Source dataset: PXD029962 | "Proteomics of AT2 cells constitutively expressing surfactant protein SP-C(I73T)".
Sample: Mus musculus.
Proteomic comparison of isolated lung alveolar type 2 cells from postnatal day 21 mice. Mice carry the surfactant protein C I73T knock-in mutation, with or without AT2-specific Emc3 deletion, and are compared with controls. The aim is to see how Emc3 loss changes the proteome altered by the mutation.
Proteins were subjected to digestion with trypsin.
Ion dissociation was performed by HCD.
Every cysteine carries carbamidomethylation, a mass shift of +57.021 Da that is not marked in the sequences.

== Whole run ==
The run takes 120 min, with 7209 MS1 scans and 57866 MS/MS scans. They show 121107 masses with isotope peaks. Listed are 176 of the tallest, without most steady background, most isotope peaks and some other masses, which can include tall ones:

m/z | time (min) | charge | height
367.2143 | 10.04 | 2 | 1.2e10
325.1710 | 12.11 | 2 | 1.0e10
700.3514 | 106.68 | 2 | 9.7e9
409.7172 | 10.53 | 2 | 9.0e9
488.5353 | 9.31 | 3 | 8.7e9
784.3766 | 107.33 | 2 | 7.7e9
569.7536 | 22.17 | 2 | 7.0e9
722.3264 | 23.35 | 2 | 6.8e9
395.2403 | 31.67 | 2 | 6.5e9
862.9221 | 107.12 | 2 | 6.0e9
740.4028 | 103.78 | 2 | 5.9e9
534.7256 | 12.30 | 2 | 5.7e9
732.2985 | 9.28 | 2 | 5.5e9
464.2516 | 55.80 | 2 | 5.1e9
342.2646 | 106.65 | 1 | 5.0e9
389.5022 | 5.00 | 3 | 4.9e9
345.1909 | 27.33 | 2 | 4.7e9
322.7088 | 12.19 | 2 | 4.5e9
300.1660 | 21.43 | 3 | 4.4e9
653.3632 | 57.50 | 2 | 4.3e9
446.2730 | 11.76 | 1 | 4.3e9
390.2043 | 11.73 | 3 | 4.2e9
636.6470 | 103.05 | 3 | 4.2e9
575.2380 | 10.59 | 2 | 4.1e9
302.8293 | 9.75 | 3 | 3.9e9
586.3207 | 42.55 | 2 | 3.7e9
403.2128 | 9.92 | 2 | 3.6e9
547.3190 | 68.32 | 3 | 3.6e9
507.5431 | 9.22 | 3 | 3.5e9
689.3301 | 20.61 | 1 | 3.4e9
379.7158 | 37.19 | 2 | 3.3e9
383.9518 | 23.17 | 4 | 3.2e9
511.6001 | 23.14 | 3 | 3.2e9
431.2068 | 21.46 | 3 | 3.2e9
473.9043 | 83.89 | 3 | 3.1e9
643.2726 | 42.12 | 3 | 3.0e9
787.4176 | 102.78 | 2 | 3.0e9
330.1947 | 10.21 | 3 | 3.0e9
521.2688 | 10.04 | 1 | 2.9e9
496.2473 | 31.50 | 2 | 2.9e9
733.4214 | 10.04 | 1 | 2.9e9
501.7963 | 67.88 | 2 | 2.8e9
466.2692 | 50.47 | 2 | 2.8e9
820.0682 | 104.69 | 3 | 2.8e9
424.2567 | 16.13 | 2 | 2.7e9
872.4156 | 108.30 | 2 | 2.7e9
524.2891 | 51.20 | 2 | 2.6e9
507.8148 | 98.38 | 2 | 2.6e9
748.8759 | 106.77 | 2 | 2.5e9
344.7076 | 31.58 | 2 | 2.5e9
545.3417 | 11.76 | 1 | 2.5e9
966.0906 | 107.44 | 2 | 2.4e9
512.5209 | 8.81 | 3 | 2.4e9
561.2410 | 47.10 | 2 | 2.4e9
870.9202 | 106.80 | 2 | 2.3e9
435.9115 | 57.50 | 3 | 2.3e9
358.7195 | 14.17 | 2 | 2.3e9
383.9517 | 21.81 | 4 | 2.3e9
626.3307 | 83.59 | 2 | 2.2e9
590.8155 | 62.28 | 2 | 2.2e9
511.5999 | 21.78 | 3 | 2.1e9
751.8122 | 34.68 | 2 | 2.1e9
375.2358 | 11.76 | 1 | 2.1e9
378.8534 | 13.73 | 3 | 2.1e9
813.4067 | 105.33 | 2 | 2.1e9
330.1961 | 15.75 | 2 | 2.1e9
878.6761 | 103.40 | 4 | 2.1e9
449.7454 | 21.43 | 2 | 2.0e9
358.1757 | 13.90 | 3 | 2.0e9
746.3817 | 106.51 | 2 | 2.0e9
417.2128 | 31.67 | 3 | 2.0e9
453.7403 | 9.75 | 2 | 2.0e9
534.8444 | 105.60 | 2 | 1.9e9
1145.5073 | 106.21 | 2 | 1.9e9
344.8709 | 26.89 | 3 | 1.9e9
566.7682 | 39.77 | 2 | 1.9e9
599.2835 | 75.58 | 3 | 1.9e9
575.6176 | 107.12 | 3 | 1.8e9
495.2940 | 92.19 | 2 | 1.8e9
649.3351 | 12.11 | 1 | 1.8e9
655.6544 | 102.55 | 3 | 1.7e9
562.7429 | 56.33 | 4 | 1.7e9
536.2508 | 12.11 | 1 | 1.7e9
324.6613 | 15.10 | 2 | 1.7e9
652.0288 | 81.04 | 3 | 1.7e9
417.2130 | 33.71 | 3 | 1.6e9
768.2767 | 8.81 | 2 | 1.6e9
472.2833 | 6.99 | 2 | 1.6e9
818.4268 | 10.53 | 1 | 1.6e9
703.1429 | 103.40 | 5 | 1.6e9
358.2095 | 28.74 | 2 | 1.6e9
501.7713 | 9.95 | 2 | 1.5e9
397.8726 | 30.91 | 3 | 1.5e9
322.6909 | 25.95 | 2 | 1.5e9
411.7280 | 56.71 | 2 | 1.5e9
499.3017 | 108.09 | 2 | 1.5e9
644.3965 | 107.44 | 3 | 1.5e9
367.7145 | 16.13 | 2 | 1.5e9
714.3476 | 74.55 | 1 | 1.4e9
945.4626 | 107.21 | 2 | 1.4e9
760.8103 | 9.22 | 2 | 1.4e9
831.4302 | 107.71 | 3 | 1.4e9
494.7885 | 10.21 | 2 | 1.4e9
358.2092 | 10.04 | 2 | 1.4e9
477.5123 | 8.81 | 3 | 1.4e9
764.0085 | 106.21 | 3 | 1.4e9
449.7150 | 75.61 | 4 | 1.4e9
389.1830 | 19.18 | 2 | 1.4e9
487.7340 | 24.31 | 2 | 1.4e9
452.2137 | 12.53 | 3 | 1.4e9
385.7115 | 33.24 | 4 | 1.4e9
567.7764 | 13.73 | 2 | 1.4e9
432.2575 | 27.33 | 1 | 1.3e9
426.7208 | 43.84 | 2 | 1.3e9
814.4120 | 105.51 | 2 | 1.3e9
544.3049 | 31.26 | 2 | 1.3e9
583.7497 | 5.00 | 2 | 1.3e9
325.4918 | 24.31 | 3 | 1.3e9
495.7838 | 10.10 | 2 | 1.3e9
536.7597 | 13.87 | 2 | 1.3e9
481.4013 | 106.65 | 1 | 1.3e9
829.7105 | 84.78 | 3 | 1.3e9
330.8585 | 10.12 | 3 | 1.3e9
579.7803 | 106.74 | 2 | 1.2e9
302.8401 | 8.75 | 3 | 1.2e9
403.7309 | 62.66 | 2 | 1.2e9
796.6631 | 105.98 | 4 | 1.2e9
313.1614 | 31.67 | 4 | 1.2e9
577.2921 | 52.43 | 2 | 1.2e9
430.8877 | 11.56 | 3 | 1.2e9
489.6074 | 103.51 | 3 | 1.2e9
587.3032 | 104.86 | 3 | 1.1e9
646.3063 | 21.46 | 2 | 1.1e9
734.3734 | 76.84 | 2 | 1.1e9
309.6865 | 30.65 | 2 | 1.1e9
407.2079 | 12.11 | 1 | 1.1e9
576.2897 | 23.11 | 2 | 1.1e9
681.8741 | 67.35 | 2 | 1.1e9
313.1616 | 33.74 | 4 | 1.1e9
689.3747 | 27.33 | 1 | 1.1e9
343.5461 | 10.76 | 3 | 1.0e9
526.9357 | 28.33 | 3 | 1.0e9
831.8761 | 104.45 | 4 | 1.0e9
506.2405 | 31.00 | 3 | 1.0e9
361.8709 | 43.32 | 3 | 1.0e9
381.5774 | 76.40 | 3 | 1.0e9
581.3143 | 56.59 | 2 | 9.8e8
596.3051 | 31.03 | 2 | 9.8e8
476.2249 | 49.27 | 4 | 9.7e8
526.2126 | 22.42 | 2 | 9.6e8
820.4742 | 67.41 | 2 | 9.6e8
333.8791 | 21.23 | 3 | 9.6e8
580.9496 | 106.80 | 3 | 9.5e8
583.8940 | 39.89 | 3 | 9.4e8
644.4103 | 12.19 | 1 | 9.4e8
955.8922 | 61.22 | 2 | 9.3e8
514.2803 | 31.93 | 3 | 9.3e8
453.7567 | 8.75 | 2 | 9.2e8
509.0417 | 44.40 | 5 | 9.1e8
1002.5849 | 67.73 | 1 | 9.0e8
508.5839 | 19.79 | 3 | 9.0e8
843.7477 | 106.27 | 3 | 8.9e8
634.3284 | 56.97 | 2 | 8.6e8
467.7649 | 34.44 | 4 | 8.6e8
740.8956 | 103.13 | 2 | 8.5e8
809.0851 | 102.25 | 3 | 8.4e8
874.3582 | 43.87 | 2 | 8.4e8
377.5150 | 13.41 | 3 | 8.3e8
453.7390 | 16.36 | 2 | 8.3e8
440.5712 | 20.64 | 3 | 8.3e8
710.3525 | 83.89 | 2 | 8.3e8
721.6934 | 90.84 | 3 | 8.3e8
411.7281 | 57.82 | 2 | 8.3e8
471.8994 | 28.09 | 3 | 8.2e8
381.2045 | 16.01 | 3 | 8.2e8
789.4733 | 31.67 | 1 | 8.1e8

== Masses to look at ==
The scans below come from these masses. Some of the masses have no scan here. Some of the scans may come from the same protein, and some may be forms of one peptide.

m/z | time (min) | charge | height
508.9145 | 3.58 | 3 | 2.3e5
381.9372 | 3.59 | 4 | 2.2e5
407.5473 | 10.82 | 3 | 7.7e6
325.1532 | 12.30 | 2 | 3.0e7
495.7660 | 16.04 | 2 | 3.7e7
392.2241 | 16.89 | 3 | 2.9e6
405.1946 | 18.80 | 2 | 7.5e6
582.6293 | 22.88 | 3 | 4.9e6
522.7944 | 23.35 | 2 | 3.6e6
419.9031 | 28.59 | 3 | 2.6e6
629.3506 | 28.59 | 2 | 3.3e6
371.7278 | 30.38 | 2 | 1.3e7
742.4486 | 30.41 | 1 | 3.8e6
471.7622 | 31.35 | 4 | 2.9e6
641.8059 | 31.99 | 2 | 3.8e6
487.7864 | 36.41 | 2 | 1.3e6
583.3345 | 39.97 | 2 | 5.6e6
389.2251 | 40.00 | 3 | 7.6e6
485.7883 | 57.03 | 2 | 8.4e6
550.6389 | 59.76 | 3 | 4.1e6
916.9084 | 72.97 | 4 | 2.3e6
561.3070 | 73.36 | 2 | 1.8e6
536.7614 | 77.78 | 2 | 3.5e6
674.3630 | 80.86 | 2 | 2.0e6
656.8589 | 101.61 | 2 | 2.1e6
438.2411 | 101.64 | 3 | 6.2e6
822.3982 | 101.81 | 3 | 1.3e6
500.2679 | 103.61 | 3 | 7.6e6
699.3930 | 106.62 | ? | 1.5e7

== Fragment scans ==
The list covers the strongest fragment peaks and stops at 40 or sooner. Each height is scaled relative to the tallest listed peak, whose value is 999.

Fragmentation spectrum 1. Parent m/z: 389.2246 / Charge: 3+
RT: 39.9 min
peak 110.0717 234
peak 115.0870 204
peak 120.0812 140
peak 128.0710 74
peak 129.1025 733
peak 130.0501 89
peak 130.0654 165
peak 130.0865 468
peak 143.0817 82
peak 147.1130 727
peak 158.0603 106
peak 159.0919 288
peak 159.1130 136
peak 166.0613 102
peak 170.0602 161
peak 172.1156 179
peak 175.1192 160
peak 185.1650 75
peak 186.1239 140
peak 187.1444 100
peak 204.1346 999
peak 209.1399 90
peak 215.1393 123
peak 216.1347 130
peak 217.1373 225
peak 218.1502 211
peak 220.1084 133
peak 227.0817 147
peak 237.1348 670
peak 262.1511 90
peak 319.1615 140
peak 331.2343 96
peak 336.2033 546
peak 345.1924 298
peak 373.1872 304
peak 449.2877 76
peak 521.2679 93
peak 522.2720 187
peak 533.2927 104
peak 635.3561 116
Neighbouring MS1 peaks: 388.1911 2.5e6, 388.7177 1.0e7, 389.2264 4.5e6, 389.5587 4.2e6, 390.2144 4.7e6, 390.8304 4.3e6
Putative peptide: VHVLEQELAK [very high, 99%]
Protein: Ciliary rootlet coiled-coil protein 2 (Crocc2, F6XLV1)
Assignments: 110.0717: imm. H, 129.1025: y1-H2O, 130.0865: y1-NH3, 147.1130: y1, 209.1399: a2, 218.1502: y2, 237.1348: b2, 331.2343: y3, 336.2033: b3, 449.2877: b4

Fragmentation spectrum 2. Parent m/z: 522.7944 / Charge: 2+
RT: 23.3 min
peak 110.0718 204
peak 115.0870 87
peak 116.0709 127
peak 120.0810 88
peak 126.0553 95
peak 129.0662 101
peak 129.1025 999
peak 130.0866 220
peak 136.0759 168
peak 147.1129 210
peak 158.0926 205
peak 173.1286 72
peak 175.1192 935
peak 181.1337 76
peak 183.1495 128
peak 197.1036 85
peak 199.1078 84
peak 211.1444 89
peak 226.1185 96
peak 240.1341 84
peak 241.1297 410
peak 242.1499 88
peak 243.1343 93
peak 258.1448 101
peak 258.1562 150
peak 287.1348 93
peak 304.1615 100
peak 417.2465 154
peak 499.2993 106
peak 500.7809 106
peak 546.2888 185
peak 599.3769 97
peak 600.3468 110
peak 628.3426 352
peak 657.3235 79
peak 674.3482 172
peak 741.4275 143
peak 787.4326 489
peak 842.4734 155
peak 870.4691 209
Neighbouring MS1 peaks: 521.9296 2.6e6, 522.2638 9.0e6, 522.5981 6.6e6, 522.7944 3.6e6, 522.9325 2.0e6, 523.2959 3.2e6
Putative peptide: TRLQELER [very high, 99%]
Protein: Ciliary rootlet coiled-coil protein 2 (Crocc2, F6XLV1) (or a close relative)
Assignments: 158.0926: y1-NH3, 175.1192: y1, 241.1297: b2-NH3, 242.1499: internal LQ, 243.1343: internal EL, 258.1562: b2, 287.1348: y2-NH3, 304.1615: y2, 417.2465: y3, 499.2993: b4, 546.2888: y4, 600.3468: a5, 628.3426: b5, 657.3235: y5-NH3, 674.3482: y5, 741.4275: b6, 787.4326: y6, 842.4734: a7, 870.4691: b7

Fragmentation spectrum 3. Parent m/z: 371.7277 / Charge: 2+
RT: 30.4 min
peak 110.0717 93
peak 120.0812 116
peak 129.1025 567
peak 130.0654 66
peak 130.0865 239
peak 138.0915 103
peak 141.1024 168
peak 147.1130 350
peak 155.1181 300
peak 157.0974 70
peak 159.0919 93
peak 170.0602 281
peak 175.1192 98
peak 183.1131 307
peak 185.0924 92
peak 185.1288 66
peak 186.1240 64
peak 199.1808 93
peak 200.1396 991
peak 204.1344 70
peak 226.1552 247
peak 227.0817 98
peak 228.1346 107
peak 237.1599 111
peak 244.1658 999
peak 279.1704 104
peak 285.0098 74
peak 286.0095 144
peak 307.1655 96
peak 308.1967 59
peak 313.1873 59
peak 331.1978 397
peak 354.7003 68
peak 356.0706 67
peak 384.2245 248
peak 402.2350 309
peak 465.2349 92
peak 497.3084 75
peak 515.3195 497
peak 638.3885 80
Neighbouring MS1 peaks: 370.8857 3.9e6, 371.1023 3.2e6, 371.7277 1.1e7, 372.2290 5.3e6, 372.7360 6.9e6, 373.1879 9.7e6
Putative peptide: NLLASPK [very high, 99%]
Protein: Ciliary rootlet coiled-coil protein 2 (Crocc2, F6XLV1)
Assignments: 129.1025: y1-H2O, 130.0865: y1-NH3, 147.1130: y1, 157.0974: internal SP-CO, 185.0924: internal SP, 185.1288: internal LA, 200.1396: a2, 226.1552: y2-H2O, 228.1346: b2, 244.1658: y2, 313.1873: y3-H2O, 331.1978: y3, 384.2245: y4-H2O, 402.2350: y4, 497.3084: y5-H2O, 515.3195: y5

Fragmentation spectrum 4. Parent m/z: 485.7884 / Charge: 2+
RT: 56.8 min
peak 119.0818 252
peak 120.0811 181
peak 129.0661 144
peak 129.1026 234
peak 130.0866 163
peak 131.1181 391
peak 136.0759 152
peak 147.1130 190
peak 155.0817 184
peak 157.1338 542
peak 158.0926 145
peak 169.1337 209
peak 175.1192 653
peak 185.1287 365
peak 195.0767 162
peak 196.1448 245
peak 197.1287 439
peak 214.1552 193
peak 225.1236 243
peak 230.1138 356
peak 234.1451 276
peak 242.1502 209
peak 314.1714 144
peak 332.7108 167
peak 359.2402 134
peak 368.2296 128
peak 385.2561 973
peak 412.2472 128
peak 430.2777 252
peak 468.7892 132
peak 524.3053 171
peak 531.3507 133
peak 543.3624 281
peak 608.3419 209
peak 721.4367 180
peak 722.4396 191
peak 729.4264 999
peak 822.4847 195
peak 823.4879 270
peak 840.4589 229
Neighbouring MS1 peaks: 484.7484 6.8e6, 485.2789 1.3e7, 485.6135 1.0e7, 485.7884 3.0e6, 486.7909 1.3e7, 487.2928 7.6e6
Putative peptide: LQGELAALR [very high, 99%]
Protein: Ciliary rootlet coiled-coil protein 2 (Crocc2, F6XLV1)
Assignments: 158.0926: y1-NH3, 175.1192: y1, 214.1552: a2, 225.1236: b2-NH3, 242.1502: b2, 314.1714: internal ELA, 359.2402: y3, 430.2777: y4, 543.3624: y5, 729.4264: y7, 840.4589: y8-NH3

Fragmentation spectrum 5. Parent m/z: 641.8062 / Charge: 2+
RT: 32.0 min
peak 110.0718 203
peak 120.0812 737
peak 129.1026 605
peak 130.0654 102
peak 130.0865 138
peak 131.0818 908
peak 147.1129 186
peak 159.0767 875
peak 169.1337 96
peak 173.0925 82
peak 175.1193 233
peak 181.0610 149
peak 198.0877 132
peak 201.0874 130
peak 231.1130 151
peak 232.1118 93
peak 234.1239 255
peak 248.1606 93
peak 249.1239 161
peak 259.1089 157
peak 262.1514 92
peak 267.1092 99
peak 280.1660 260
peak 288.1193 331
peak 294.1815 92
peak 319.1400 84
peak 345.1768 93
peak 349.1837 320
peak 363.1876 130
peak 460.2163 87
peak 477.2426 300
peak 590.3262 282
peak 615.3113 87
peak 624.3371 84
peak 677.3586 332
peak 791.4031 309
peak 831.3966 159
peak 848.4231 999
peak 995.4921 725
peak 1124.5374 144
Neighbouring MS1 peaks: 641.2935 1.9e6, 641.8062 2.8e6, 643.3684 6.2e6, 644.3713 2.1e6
Putative peptide: SAEFGNSLQSSR [very high, 99%]
Protein: Keratin, type II cytoskeletal 80 (Krt80, Q0VBK2) (or a close relative), a common contaminant
Assignments: 120.0812: imm. F, 131.0818: a2, 159.0767: b2, 173.0925: internal AE-CO, 175.1193: y1, 201.0874: internal AE, 262.1514: y2, 288.1193: b3, 319.1400: internal FGN, 349.1837: y3, 460.2163: y4-NH3, 477.2426: y4, 590.3262: y5, 677.3586: y6, 791.4031: y7, 831.3966: y8-NH3, 848.4231: y8, 995.4921: y9, 1124.5374: y10

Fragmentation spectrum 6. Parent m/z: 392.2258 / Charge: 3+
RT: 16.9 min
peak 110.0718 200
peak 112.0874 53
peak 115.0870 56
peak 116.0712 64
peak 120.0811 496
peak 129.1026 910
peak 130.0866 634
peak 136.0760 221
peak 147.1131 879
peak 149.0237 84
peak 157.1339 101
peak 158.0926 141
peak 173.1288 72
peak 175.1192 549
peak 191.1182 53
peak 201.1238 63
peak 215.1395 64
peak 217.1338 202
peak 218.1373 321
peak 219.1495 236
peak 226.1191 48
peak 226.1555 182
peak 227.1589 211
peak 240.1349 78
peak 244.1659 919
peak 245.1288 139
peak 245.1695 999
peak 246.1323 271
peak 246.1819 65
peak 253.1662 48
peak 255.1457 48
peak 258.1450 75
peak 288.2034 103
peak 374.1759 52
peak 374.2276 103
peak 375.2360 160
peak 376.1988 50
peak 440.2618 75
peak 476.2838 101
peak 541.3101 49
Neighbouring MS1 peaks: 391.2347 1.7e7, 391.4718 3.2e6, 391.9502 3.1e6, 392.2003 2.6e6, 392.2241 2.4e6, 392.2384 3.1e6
Putative peptide: ALREQTTSLR [high, 90%]
Protein: Ciliary rootlet coiled-coil protein 2 (Crocc2, F6XLV1)
Assignments: 112.0874: imm. R-NH3, 157.1339: a2, 158.0926: y1-NH3, 175.1192: y1, 288.2034: y2, 375.2360: y3, 476.2838: y4

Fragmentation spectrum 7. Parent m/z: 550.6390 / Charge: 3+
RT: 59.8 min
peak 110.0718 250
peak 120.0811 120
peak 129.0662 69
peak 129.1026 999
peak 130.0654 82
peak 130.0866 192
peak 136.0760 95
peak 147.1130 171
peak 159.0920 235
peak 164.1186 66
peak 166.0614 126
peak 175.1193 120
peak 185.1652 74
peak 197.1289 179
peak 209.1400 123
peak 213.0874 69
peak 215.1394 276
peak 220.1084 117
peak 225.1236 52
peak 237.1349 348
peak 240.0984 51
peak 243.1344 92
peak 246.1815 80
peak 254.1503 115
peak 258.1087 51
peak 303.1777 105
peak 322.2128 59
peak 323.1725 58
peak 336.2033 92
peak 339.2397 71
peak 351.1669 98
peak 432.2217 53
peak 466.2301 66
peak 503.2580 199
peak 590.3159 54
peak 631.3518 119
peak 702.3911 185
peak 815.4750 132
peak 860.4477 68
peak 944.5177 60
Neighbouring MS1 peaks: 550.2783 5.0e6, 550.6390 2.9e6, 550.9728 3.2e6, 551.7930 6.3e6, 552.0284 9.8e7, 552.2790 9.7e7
Compared with scan 1, this peptide measures about 484.24 Da heavier. Shared peaks include that scan's b2 and b3. Moved by the same mass: that scan's y1 to 631.3518 (y6 here), y2 to 702.3911 (y7 here), y3 to 815.4750 (y8 here).
Putative peptide: VHVLEQELAKAEGAR [very high, 99%]
Protein: Ciliary rootlet coiled-coil protein 2 (Crocc2, F6XLV1)
Assignments: 110.0718: imm. H, 175.1193: y1, 209.1400: a2, 237.1349: b2, 240.0984: internal AEG-H2O, 258.1087: internal AEG, 303.1777: y3, 336.2033: b3, 432.2217: y4, 503.2580: y5, 631.3518: y6, 702.3911: y7, 815.4750: y8, 944.5177: y9

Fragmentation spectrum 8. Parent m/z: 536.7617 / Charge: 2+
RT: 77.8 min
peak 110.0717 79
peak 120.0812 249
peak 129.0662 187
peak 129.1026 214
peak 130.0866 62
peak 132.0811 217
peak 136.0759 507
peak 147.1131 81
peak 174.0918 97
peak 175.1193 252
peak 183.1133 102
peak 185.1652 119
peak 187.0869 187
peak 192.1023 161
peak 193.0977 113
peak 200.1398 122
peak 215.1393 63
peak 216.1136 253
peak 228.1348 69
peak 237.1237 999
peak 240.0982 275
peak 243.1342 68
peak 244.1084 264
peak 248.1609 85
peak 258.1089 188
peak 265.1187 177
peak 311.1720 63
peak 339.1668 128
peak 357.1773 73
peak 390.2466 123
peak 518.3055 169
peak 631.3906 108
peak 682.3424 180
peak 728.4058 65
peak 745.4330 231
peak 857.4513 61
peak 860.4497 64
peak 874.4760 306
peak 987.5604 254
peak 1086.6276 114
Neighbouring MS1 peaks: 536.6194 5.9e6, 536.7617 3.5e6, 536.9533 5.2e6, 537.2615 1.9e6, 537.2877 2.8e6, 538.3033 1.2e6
Putative peptide: GWFPSSYTK [very high, 99%]
Protein: BAR/IMD domain-containing adapter protein 2-like 1 (Baiap2l1, Q9DBJ3)
Assignments: 120.0812: imm. F, 129.1026: y1-H2O, 130.0866: y1-NH3, 136.0759: imm. Y, 147.1131: y1, 216.1136: a2, 244.1084: b2, 248.1609: y2, 682.3424: y6

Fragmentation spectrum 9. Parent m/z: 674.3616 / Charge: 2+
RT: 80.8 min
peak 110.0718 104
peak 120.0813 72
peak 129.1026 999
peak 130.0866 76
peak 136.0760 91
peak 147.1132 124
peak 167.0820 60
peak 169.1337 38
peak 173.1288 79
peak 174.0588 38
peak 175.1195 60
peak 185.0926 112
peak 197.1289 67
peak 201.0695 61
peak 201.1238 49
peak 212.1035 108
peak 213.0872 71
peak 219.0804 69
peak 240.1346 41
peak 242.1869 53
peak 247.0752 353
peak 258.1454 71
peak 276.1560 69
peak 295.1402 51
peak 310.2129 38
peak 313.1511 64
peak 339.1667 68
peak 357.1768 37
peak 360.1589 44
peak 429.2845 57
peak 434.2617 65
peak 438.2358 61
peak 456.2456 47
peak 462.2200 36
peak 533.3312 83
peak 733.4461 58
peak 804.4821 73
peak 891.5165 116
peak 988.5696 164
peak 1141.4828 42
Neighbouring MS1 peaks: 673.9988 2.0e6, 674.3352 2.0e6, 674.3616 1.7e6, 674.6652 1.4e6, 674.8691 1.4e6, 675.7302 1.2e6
Putative peptide: MDLPSATVVSTVK [high, 90%]
Protein: Keratin, type II cytoskeletal 80 (Krt80, Q0VBK2) (or a close relative), a common contaminant
Assignments: 129.1026: y1-H2O, 130.0866: y1-NH3, 147.1132: y1, 219.0804: a2, 247.0752: b2, 357.1768: internal PSAT, 360.1589: b3, 434.2617: y4, 456.2456: internal PSATV, 533.3312: y5, 733.4461: y7, 804.4821: y8, 891.5165: y9, 988.5696: y10

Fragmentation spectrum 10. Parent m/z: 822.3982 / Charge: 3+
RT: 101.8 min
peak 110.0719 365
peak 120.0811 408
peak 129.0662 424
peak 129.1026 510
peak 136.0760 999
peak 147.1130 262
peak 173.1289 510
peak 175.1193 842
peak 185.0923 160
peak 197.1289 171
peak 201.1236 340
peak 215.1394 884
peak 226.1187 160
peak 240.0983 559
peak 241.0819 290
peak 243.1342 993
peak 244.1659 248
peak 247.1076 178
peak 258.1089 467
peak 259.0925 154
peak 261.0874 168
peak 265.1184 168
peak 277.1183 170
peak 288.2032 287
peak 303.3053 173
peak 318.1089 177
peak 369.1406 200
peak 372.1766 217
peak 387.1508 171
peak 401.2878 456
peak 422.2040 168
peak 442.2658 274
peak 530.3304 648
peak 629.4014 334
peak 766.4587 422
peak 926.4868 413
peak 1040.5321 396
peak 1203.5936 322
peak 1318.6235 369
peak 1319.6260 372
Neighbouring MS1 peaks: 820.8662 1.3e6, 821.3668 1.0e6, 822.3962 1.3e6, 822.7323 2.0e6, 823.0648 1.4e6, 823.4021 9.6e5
Putative peptide: LEEQLSINGYDYNCHVELIR [very high, 99%]
Protein: Spliceosome associated factor 3, U4/U6 recycling protein (Sart3, Q9JLI8)
Assignments: 110.0719: imm. H, 136.0760: imm. Y, 173.1289: internal LS-CO, 175.1193: y1, 201.1236: internal LS, 215.1394: a2, 240.0983: internal EQ-H2O, 241.0819: internal EE-H2O, 243.1342: b2, 258.1089: internal EQ, 259.0925: internal EE, 288.2032: y2, 369.1406: internal EEQ-H2O, 372.1766: b3, 387.1508: internal EEQ, 401.2878: y3, 442.2658: internal QLSI, 530.3304: y4, 629.4014: y5, 766.4587: y6, 926.4868: y7, 1040.5321: y8, 1203.5936: y9, 1318.6235: y10, 1319.6260: y10 iso1

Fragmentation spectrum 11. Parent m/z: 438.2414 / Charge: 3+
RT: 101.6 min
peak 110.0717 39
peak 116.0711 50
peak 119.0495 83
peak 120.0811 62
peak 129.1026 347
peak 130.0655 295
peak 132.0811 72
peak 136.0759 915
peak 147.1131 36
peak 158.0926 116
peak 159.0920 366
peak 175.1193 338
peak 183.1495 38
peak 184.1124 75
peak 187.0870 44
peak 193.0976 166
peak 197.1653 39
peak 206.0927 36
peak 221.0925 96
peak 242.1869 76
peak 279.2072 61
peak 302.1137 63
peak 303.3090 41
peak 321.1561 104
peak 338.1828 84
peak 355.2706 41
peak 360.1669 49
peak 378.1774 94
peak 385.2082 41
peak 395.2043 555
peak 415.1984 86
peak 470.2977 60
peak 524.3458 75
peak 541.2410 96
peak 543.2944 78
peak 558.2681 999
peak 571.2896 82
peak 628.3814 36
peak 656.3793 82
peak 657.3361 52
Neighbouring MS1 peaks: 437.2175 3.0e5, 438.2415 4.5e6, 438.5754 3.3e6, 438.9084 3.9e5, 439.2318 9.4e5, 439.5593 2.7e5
Putative peptide: LKLDWVYGYR [very high, 98%]
Protein: Echinoderm microtubule-associated protein-like 2 (Eml2, Q7TNG5)
Assignments: 136.0759: imm. Y, 158.0926: y1-NH3, 159.0920: imm. W, 175.1193: y1, 193.0976: internal YG-CO, 221.0925: internal YG, 242.1869: b2, 302.1137: internal DW, 321.1561: y2-NH3, 338.1828: y2, 355.2706: b3, 378.1774: y3-NH3, 395.2043: y3, 415.1984: internal LDW, 470.2977: b4, 541.2410: y4-NH3, 543.2944: internal KLDW, 558.2681: y4, 628.3814: a5, 656.3793: b5, 657.3361: y5

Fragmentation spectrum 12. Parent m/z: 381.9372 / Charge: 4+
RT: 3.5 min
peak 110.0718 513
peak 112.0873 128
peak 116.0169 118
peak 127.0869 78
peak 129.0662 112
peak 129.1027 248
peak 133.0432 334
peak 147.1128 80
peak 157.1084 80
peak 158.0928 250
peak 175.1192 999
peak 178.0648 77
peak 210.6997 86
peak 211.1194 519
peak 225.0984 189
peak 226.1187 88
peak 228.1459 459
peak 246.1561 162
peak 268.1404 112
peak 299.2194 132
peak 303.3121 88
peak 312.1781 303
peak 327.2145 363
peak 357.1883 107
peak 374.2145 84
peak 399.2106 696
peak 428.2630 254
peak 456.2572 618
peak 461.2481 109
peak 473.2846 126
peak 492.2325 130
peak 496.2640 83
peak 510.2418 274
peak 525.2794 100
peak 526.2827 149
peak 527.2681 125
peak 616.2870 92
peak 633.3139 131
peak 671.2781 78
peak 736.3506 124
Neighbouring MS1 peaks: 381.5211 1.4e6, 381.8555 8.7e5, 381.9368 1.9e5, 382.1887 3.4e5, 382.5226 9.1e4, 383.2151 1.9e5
Putative peptide: AREQGHGPGSSSQAR [very high, 99%]
Protein: Insulin-like growth factor 2 mRNA-binding protein 2 (Igf2bp2, Q5SF07)
Assignments: 110.0718: imm. H, 112.0873: imm. R-NH3, 157.1084: y1-H2O, 158.0928: y1-NH3, 175.1192: y1, 211.1194: b2-NH3, 228.1459: b2, 246.1561: y2, 357.1883: b3, 374.2145: y3, 461.2481: y4, 492.2325: y10(2+), 736.3506: b7

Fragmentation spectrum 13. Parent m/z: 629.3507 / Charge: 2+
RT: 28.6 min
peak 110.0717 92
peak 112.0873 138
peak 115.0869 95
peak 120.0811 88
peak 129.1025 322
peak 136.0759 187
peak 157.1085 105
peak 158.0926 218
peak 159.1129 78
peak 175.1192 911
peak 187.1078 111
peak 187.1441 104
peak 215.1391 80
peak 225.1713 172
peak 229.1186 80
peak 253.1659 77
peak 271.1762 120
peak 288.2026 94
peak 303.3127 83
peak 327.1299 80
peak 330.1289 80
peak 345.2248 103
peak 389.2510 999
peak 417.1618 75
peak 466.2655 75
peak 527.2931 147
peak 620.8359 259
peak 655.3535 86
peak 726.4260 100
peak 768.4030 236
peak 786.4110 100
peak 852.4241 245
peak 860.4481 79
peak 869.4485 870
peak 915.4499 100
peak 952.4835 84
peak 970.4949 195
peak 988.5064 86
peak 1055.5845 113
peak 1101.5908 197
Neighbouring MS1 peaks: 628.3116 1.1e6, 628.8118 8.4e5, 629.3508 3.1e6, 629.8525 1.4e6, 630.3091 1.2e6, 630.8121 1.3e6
Putative peptide: RLQEQVDTLR [very high, 99%]
Protein: Ciliary rootlet coiled-coil protein 2 (Crocc2, F6XLV1)
Assignments: 112.0873: imm. R-NH3, 157.1085: y1-H2O, 158.0926: y1-NH3, 175.1192: y1, 187.1441: internal TL-CO, 215.1391: internal TL, 253.1659: b2-NH3, 271.1762: y2-NH3, 288.2026: y2, 389.2510: y3, 527.2931: b4, 620.8359: prec-NH3(2+), 655.3535: b5, 852.4241: b7-NH3, 860.4481: y7, 869.4485: b7, 952.4835: b8-H2O, 970.4949: b8, 988.5064: y8, 1101.5908: y9

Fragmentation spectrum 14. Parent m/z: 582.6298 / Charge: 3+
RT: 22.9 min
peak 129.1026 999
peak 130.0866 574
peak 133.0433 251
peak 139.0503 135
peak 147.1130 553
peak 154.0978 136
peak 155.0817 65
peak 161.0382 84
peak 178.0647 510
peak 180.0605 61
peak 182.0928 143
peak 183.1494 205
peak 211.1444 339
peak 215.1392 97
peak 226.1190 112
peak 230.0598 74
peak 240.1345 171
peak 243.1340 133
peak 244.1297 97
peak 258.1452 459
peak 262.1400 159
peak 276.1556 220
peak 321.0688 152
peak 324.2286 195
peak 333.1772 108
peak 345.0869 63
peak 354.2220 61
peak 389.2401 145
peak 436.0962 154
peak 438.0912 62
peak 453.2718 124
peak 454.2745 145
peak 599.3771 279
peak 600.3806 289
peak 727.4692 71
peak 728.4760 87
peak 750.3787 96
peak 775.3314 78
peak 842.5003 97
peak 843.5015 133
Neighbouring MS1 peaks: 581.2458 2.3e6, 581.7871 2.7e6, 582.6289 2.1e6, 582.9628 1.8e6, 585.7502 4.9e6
Putative peptide: QALEESSRPSQSLADK [low, 60%]; none of these [low, 40%]
Protein: Ciliary rootlet coiled-coil protein 2 (Crocc2, F6XLV1), if the peptide is right
Assignments: 129.1026: y1-H2O, 130.0866: y1-NH3, 147.1130: y1, 182.0928: b2-H2O, 244.1297: y2-H2O, 258.1452: y5-H2O(2+), 262.1400: y2, 333.1772: y3

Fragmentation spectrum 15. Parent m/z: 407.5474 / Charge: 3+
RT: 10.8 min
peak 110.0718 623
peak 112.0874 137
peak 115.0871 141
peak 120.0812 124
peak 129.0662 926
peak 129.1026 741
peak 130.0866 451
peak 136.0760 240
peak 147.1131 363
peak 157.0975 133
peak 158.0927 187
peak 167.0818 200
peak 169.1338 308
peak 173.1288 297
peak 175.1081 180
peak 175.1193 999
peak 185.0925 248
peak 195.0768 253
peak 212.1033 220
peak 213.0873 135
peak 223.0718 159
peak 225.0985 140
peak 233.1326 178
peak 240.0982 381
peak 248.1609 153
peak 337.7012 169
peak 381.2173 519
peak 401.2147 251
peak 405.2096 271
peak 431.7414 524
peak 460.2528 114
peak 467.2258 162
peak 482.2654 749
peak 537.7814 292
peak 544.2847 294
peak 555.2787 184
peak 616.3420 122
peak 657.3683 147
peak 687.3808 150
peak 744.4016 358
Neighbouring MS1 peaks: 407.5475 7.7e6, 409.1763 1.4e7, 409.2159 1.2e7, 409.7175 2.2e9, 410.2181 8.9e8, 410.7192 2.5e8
Putative peptide: EQTTSLRTER [very high, 99%]
Protein: Ciliary rootlet coiled-coil protein 2 (Crocc2, F6XLV1)
Assignments: 112.0874: imm. R-NH3, 158.0927: y1-NH3, 175.1193: y1, 240.0982: b2-H2O, 337.7012: y5(2+), 381.2173: y6(2+), 405.2096: y3, 431.7414: y7(2+), 482.2654: y8(2+), 537.7814: y9-NH3(2+), 544.2847: y4-NH3, 657.3683: y5-NH3, 744.4016: y6-NH3

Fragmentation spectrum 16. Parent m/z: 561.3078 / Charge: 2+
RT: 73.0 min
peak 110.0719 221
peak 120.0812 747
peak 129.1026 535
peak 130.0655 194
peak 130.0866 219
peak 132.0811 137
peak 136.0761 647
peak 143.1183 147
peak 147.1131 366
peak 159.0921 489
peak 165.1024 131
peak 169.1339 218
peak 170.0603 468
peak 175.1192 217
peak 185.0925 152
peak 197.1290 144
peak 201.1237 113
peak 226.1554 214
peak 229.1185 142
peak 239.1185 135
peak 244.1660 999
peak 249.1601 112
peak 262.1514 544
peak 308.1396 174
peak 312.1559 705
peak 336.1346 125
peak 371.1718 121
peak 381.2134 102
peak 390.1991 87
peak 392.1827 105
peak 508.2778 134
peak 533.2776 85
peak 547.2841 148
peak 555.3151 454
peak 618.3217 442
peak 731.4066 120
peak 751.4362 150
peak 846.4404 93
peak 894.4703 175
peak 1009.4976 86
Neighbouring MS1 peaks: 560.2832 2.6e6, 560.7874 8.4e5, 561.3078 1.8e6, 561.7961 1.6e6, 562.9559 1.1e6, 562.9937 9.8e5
Putative peptide: WPSPVPVDPK [high, 90%]
Protein: Ciliary rootlet coiled-coil protein 2 (Crocc2, F6XLV1)
Assignments: 129.1026: y1-H2O, 130.0866: y1-NH3, 147.1131: y1, 159.0921: imm. W, 226.1554: y2-H2O, 244.1660: y2, 312.1559: internal PVD, 371.1718: b3, 381.2134: internal PSPV, 508.2778: internal PVPVD, 555.3151: y5, 751.4362: y7

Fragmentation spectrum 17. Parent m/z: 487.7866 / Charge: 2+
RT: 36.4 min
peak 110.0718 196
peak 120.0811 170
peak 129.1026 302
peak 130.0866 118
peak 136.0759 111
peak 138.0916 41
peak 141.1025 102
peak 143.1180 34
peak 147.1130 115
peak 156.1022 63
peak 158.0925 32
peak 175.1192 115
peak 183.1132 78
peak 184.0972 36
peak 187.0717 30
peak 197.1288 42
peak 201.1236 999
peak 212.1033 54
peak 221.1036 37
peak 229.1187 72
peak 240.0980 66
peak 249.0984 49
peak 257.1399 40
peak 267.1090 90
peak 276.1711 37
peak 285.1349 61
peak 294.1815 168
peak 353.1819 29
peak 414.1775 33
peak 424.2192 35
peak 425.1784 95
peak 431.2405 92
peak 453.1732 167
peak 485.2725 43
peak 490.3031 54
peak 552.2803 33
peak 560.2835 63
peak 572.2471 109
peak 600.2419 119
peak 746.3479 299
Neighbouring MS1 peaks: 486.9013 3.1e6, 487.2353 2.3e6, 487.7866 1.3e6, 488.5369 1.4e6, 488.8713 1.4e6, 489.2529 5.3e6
Putative peptide: KGEAVPVFK [high, 90%]
Protein: BBSome complex member BBS7 (Bbs7, Q8K2G4)
Assignments: 120.0811: imm. F, 129.1026: y1-H2O, 130.0866: y1-NH3, 147.1130: y1, 276.1711: y2-H2O, 294.1815: y2, 485.2725: b5, 490.3031: y4

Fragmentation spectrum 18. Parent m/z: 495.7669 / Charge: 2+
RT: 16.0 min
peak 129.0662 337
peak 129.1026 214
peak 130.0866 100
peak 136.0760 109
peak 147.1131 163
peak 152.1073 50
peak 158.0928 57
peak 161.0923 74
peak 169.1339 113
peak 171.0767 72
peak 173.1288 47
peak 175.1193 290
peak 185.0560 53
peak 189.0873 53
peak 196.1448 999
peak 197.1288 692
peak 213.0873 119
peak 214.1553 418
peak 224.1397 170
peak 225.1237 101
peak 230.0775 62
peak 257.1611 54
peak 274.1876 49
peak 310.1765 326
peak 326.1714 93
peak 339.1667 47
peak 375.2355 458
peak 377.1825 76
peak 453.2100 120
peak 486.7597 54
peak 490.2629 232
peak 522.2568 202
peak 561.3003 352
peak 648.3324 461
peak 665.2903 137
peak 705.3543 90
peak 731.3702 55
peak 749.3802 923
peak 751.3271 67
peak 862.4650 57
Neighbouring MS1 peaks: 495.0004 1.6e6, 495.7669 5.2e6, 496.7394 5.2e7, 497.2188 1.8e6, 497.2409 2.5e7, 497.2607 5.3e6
Putative peptide: QITSADTVR [very high, 99%]
Protein: Echinoderm microtubule-associated protein-like 2 (Eml2, Q7TNG5)
Assignments: 158.0928: y1-NH3, 161.0923: internal TS-CO, 171.0767: internal TS-H2O, 175.1193: y1, 189.0873: internal TS, 214.1553: a2, 224.1397: b2-H2O, 225.1237: b2-NH3, 257.1611: y2-NH3, 274.1876: y2, 326.1714: b3-NH3, 375.2355: y3, 486.7597: prec-H2O(2+), 490.2629: y4, 561.3003: y5, 648.3324: y6, 731.3702: y7-H2O, 749.3802: y7, 862.4650: y8

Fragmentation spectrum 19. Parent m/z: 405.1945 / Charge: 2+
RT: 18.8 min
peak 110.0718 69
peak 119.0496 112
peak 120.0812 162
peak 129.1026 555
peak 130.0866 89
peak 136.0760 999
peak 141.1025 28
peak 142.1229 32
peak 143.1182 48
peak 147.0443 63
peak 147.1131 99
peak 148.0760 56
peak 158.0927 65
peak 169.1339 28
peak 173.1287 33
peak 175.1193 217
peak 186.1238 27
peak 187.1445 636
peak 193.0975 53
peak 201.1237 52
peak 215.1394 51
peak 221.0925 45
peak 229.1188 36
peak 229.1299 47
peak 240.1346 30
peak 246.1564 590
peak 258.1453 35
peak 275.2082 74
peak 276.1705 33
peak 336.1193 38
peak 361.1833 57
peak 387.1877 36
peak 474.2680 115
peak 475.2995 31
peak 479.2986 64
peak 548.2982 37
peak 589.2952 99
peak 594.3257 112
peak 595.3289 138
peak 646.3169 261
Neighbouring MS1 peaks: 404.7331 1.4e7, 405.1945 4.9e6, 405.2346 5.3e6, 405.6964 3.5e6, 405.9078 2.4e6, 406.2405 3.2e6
Putative peptide: YGDLDAR [very high, 99%]
Protein: Phosphatidate cytidylyltransferase 1 (Cds1, P98191)
Assignments: 136.0760: imm. Y, 158.0927: y1-NH3, 175.1193: y1, 193.0975: a2, 201.1237: internal DL-CO, 221.0925: b2, 229.1188: internal DL, 229.1299: y2-NH3, 246.1564: y2, 336.1193: b3, 361.1833: y3, 474.2680: y4, 589.2952: y5, 646.3169: y6

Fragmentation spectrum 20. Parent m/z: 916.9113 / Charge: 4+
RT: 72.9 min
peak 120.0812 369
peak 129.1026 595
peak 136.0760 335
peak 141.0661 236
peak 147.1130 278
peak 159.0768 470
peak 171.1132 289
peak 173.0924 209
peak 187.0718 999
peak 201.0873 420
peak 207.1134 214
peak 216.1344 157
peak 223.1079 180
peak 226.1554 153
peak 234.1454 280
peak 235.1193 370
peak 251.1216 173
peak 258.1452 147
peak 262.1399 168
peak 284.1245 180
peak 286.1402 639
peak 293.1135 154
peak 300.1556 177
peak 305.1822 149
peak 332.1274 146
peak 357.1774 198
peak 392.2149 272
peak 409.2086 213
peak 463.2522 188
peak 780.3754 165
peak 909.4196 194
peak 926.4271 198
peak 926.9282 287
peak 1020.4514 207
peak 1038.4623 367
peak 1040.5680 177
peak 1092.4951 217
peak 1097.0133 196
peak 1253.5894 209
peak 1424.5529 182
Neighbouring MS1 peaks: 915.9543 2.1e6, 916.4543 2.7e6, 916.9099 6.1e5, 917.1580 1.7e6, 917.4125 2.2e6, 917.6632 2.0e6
Putative peptide: GEVAEMFSYEESNPKDPAAETESKEESTEASASK [high, 90%]
Protein: Signal peptide peptidase (Hm13, Q9D8V0)
Assignments: 120.0812: imm. F, 129.1026: y1-H2O, 136.0760: imm. Y, 147.1130: y1, 159.0768: a2, 171.1132: internal VA, 173.0924: internal AE-CO, 187.0718: b2, 201.0873: internal AE, 216.1344: y2-H2O, 226.1554: internal PK, 234.1454: y2, 258.1452: a3, 284.1245: internal DPA, 286.1402: b3, 293.1135: internal YE, 300.1556: internal EVA, 305.1822: y3, 332.1274: internal AEM, 357.1774: b4, 392.2149: y4, 463.2522: y5, 780.3754: y8, 909.4196: y9, 926.4271: y18(2+), 926.9282: y18(2+) iso1, 1020.4514: y10-H2O, 1038.4623: y10, 1253.5894: y12

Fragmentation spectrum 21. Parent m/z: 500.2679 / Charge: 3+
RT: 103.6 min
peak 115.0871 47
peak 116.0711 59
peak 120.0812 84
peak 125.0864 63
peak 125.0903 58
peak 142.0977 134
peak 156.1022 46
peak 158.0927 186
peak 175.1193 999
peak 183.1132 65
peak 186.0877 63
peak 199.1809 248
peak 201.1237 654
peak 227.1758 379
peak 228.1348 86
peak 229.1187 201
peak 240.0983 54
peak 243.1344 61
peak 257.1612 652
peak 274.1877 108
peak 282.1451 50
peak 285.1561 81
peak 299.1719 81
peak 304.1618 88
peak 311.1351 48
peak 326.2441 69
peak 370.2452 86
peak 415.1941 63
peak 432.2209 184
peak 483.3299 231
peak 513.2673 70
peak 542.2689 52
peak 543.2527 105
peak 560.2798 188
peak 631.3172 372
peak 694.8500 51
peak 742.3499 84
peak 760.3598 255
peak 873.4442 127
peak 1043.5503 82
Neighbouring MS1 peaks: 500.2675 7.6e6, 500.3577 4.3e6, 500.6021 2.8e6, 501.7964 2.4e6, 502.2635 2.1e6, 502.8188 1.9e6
Putative peptide: DLVQGLLEAQQER [very high, 99%]
Protein: Ciliary rootlet coiled-coil protein 2 (Crocc2, F6XLV1)
Assignments: 158.0927: y1-NH3, 175.1193: y1, 186.0877: internal QG, 199.1809: internal LL-CO, 201.1237: a2, 227.1758: internal LL, 228.1348: internal VQ, 229.1187: b2, 243.1344: internal LE, 285.1561: internal VQG, 299.1719: internal QGL, 304.1618: y2, 415.1941: y3-NH3, 432.2209: y3, 513.2673: b5, 542.2689: y4-H2O, 543.2527: y4-NH3, 560.2798: y4, 631.3172: y5, 742.3499: y6-H2O, 760.3598: y6, 873.4442: y7, 1043.5503: y9

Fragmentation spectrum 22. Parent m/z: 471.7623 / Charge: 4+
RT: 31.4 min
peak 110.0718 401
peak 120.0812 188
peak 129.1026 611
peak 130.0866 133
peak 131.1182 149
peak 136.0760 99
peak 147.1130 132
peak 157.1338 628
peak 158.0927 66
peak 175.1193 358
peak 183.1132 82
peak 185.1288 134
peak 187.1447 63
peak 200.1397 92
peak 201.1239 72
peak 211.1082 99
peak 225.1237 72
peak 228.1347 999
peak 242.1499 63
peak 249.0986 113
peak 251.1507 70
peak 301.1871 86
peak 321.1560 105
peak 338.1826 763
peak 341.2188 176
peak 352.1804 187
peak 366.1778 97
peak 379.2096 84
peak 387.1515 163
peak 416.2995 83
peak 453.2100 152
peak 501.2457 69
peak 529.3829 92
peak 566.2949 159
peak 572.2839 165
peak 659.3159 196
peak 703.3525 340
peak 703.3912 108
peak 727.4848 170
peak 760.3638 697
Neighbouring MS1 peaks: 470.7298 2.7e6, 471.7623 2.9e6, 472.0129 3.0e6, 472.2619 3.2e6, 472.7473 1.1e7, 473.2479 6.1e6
Putative peptide: ALQEQGGKTEDPTLLKR [high, 90%]
Protein: Protein Hook homolog 2 (Hook2, Q7TMK6)
Assignments: 157.1338: a2, 158.0927: y1-NH3, 175.1193: y1, 185.1288: b2, 200.1397: y3-NH3(2+), 416.2995: y3, 529.3829: y4, 727.4848: y6

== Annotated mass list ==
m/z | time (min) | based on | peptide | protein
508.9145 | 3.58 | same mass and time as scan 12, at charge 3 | AREQGHGPGSSSQAR | Igf2bp2
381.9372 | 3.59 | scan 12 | AREQGHGPGSSSQAR | Igf2bp2
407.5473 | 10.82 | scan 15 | EQTTSLRTER | Crocc2
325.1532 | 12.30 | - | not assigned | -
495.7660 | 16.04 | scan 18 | QITSADTVR | Eml2
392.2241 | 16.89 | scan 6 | ALREQTTSLR | Crocc2
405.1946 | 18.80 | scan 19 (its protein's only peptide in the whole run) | YGDLDAR | Cds1 (rests on one peptide)
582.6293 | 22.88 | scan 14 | QALEESSRPSQSLADK (uncertain) | Crocc2, if the peptide is right
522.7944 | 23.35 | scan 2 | TRLQELER | Crocc2 (or a close relative)
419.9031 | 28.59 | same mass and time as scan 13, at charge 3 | RLQEQVDTLR | Crocc2
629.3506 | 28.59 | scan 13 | RLQEQVDTLR | Crocc2
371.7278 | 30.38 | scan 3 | NLLASPK | Crocc2
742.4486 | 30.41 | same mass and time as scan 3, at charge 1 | NLLASPK | Crocc2
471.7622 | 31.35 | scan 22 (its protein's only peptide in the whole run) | ALQEQGGKTEDPTLLKR | Hook2 (rests on one peptide)
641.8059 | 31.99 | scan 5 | SAEFGNSLQSSR | Krt80 (or a close relative), a contaminant
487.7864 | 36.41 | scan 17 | KGEAVPVFK | Bbs7
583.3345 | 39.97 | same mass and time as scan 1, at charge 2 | VHVLEQELAK | Crocc2
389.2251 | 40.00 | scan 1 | VHVLEQELAK | Crocc2
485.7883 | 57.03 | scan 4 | LQGELAALR | Crocc2
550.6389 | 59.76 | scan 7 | VHVLEQELAKAEGAR | Crocc2
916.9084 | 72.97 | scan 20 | GEVAEMFSYEESNPKDPAAETESKEESTEASASK | Hm13
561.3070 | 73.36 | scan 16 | WPSPVPVDPK | Crocc2
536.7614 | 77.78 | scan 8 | GWFPSSYTK | Baiap2l1
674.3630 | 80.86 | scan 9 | MDLPSATVVSTVK | Krt80 (or a close relative), a contaminant
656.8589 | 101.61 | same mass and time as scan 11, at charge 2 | LKLDWVYGYR | Eml2
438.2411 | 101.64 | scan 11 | LKLDWVYGYR | Eml2
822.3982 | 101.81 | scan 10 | LEEQLSINGYDYNCHVELIR | Sart3
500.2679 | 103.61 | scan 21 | DLVQGLLEAQQER | Crocc2
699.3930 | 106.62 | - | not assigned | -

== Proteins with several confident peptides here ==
- Scans 1, 2, 3, 4, 6, 7, 13, 15, 16 and 21: 10 peptides of Ciliary rootlet coiled-coil protein 2 (Crocc2, F6XLV1). These scans cover residues 1156-1163, 1302-1316, 1339-1345, 1376-1385, 1400-1412, 1495-1504, 1544-1556 and 1559-1567 of its 1638 residues. 1 of the peptides could also come from a close relative. Scan 14 may belong here too.
- Scans 5 and 9: 2 peptides of Keratin, type II cytoskeletal 80 (Krt80, Q0VBK2), a common contaminant. These scans cover residues 285-296 and 394-406 of its 452 residues.
- Scans 11 and 18: 2 peptides of Echinoderm microtubule-associated protein-like 2 (Eml2, Q7TNG5). These scans cover residues 55-64 and 540-548 of its 649 residues.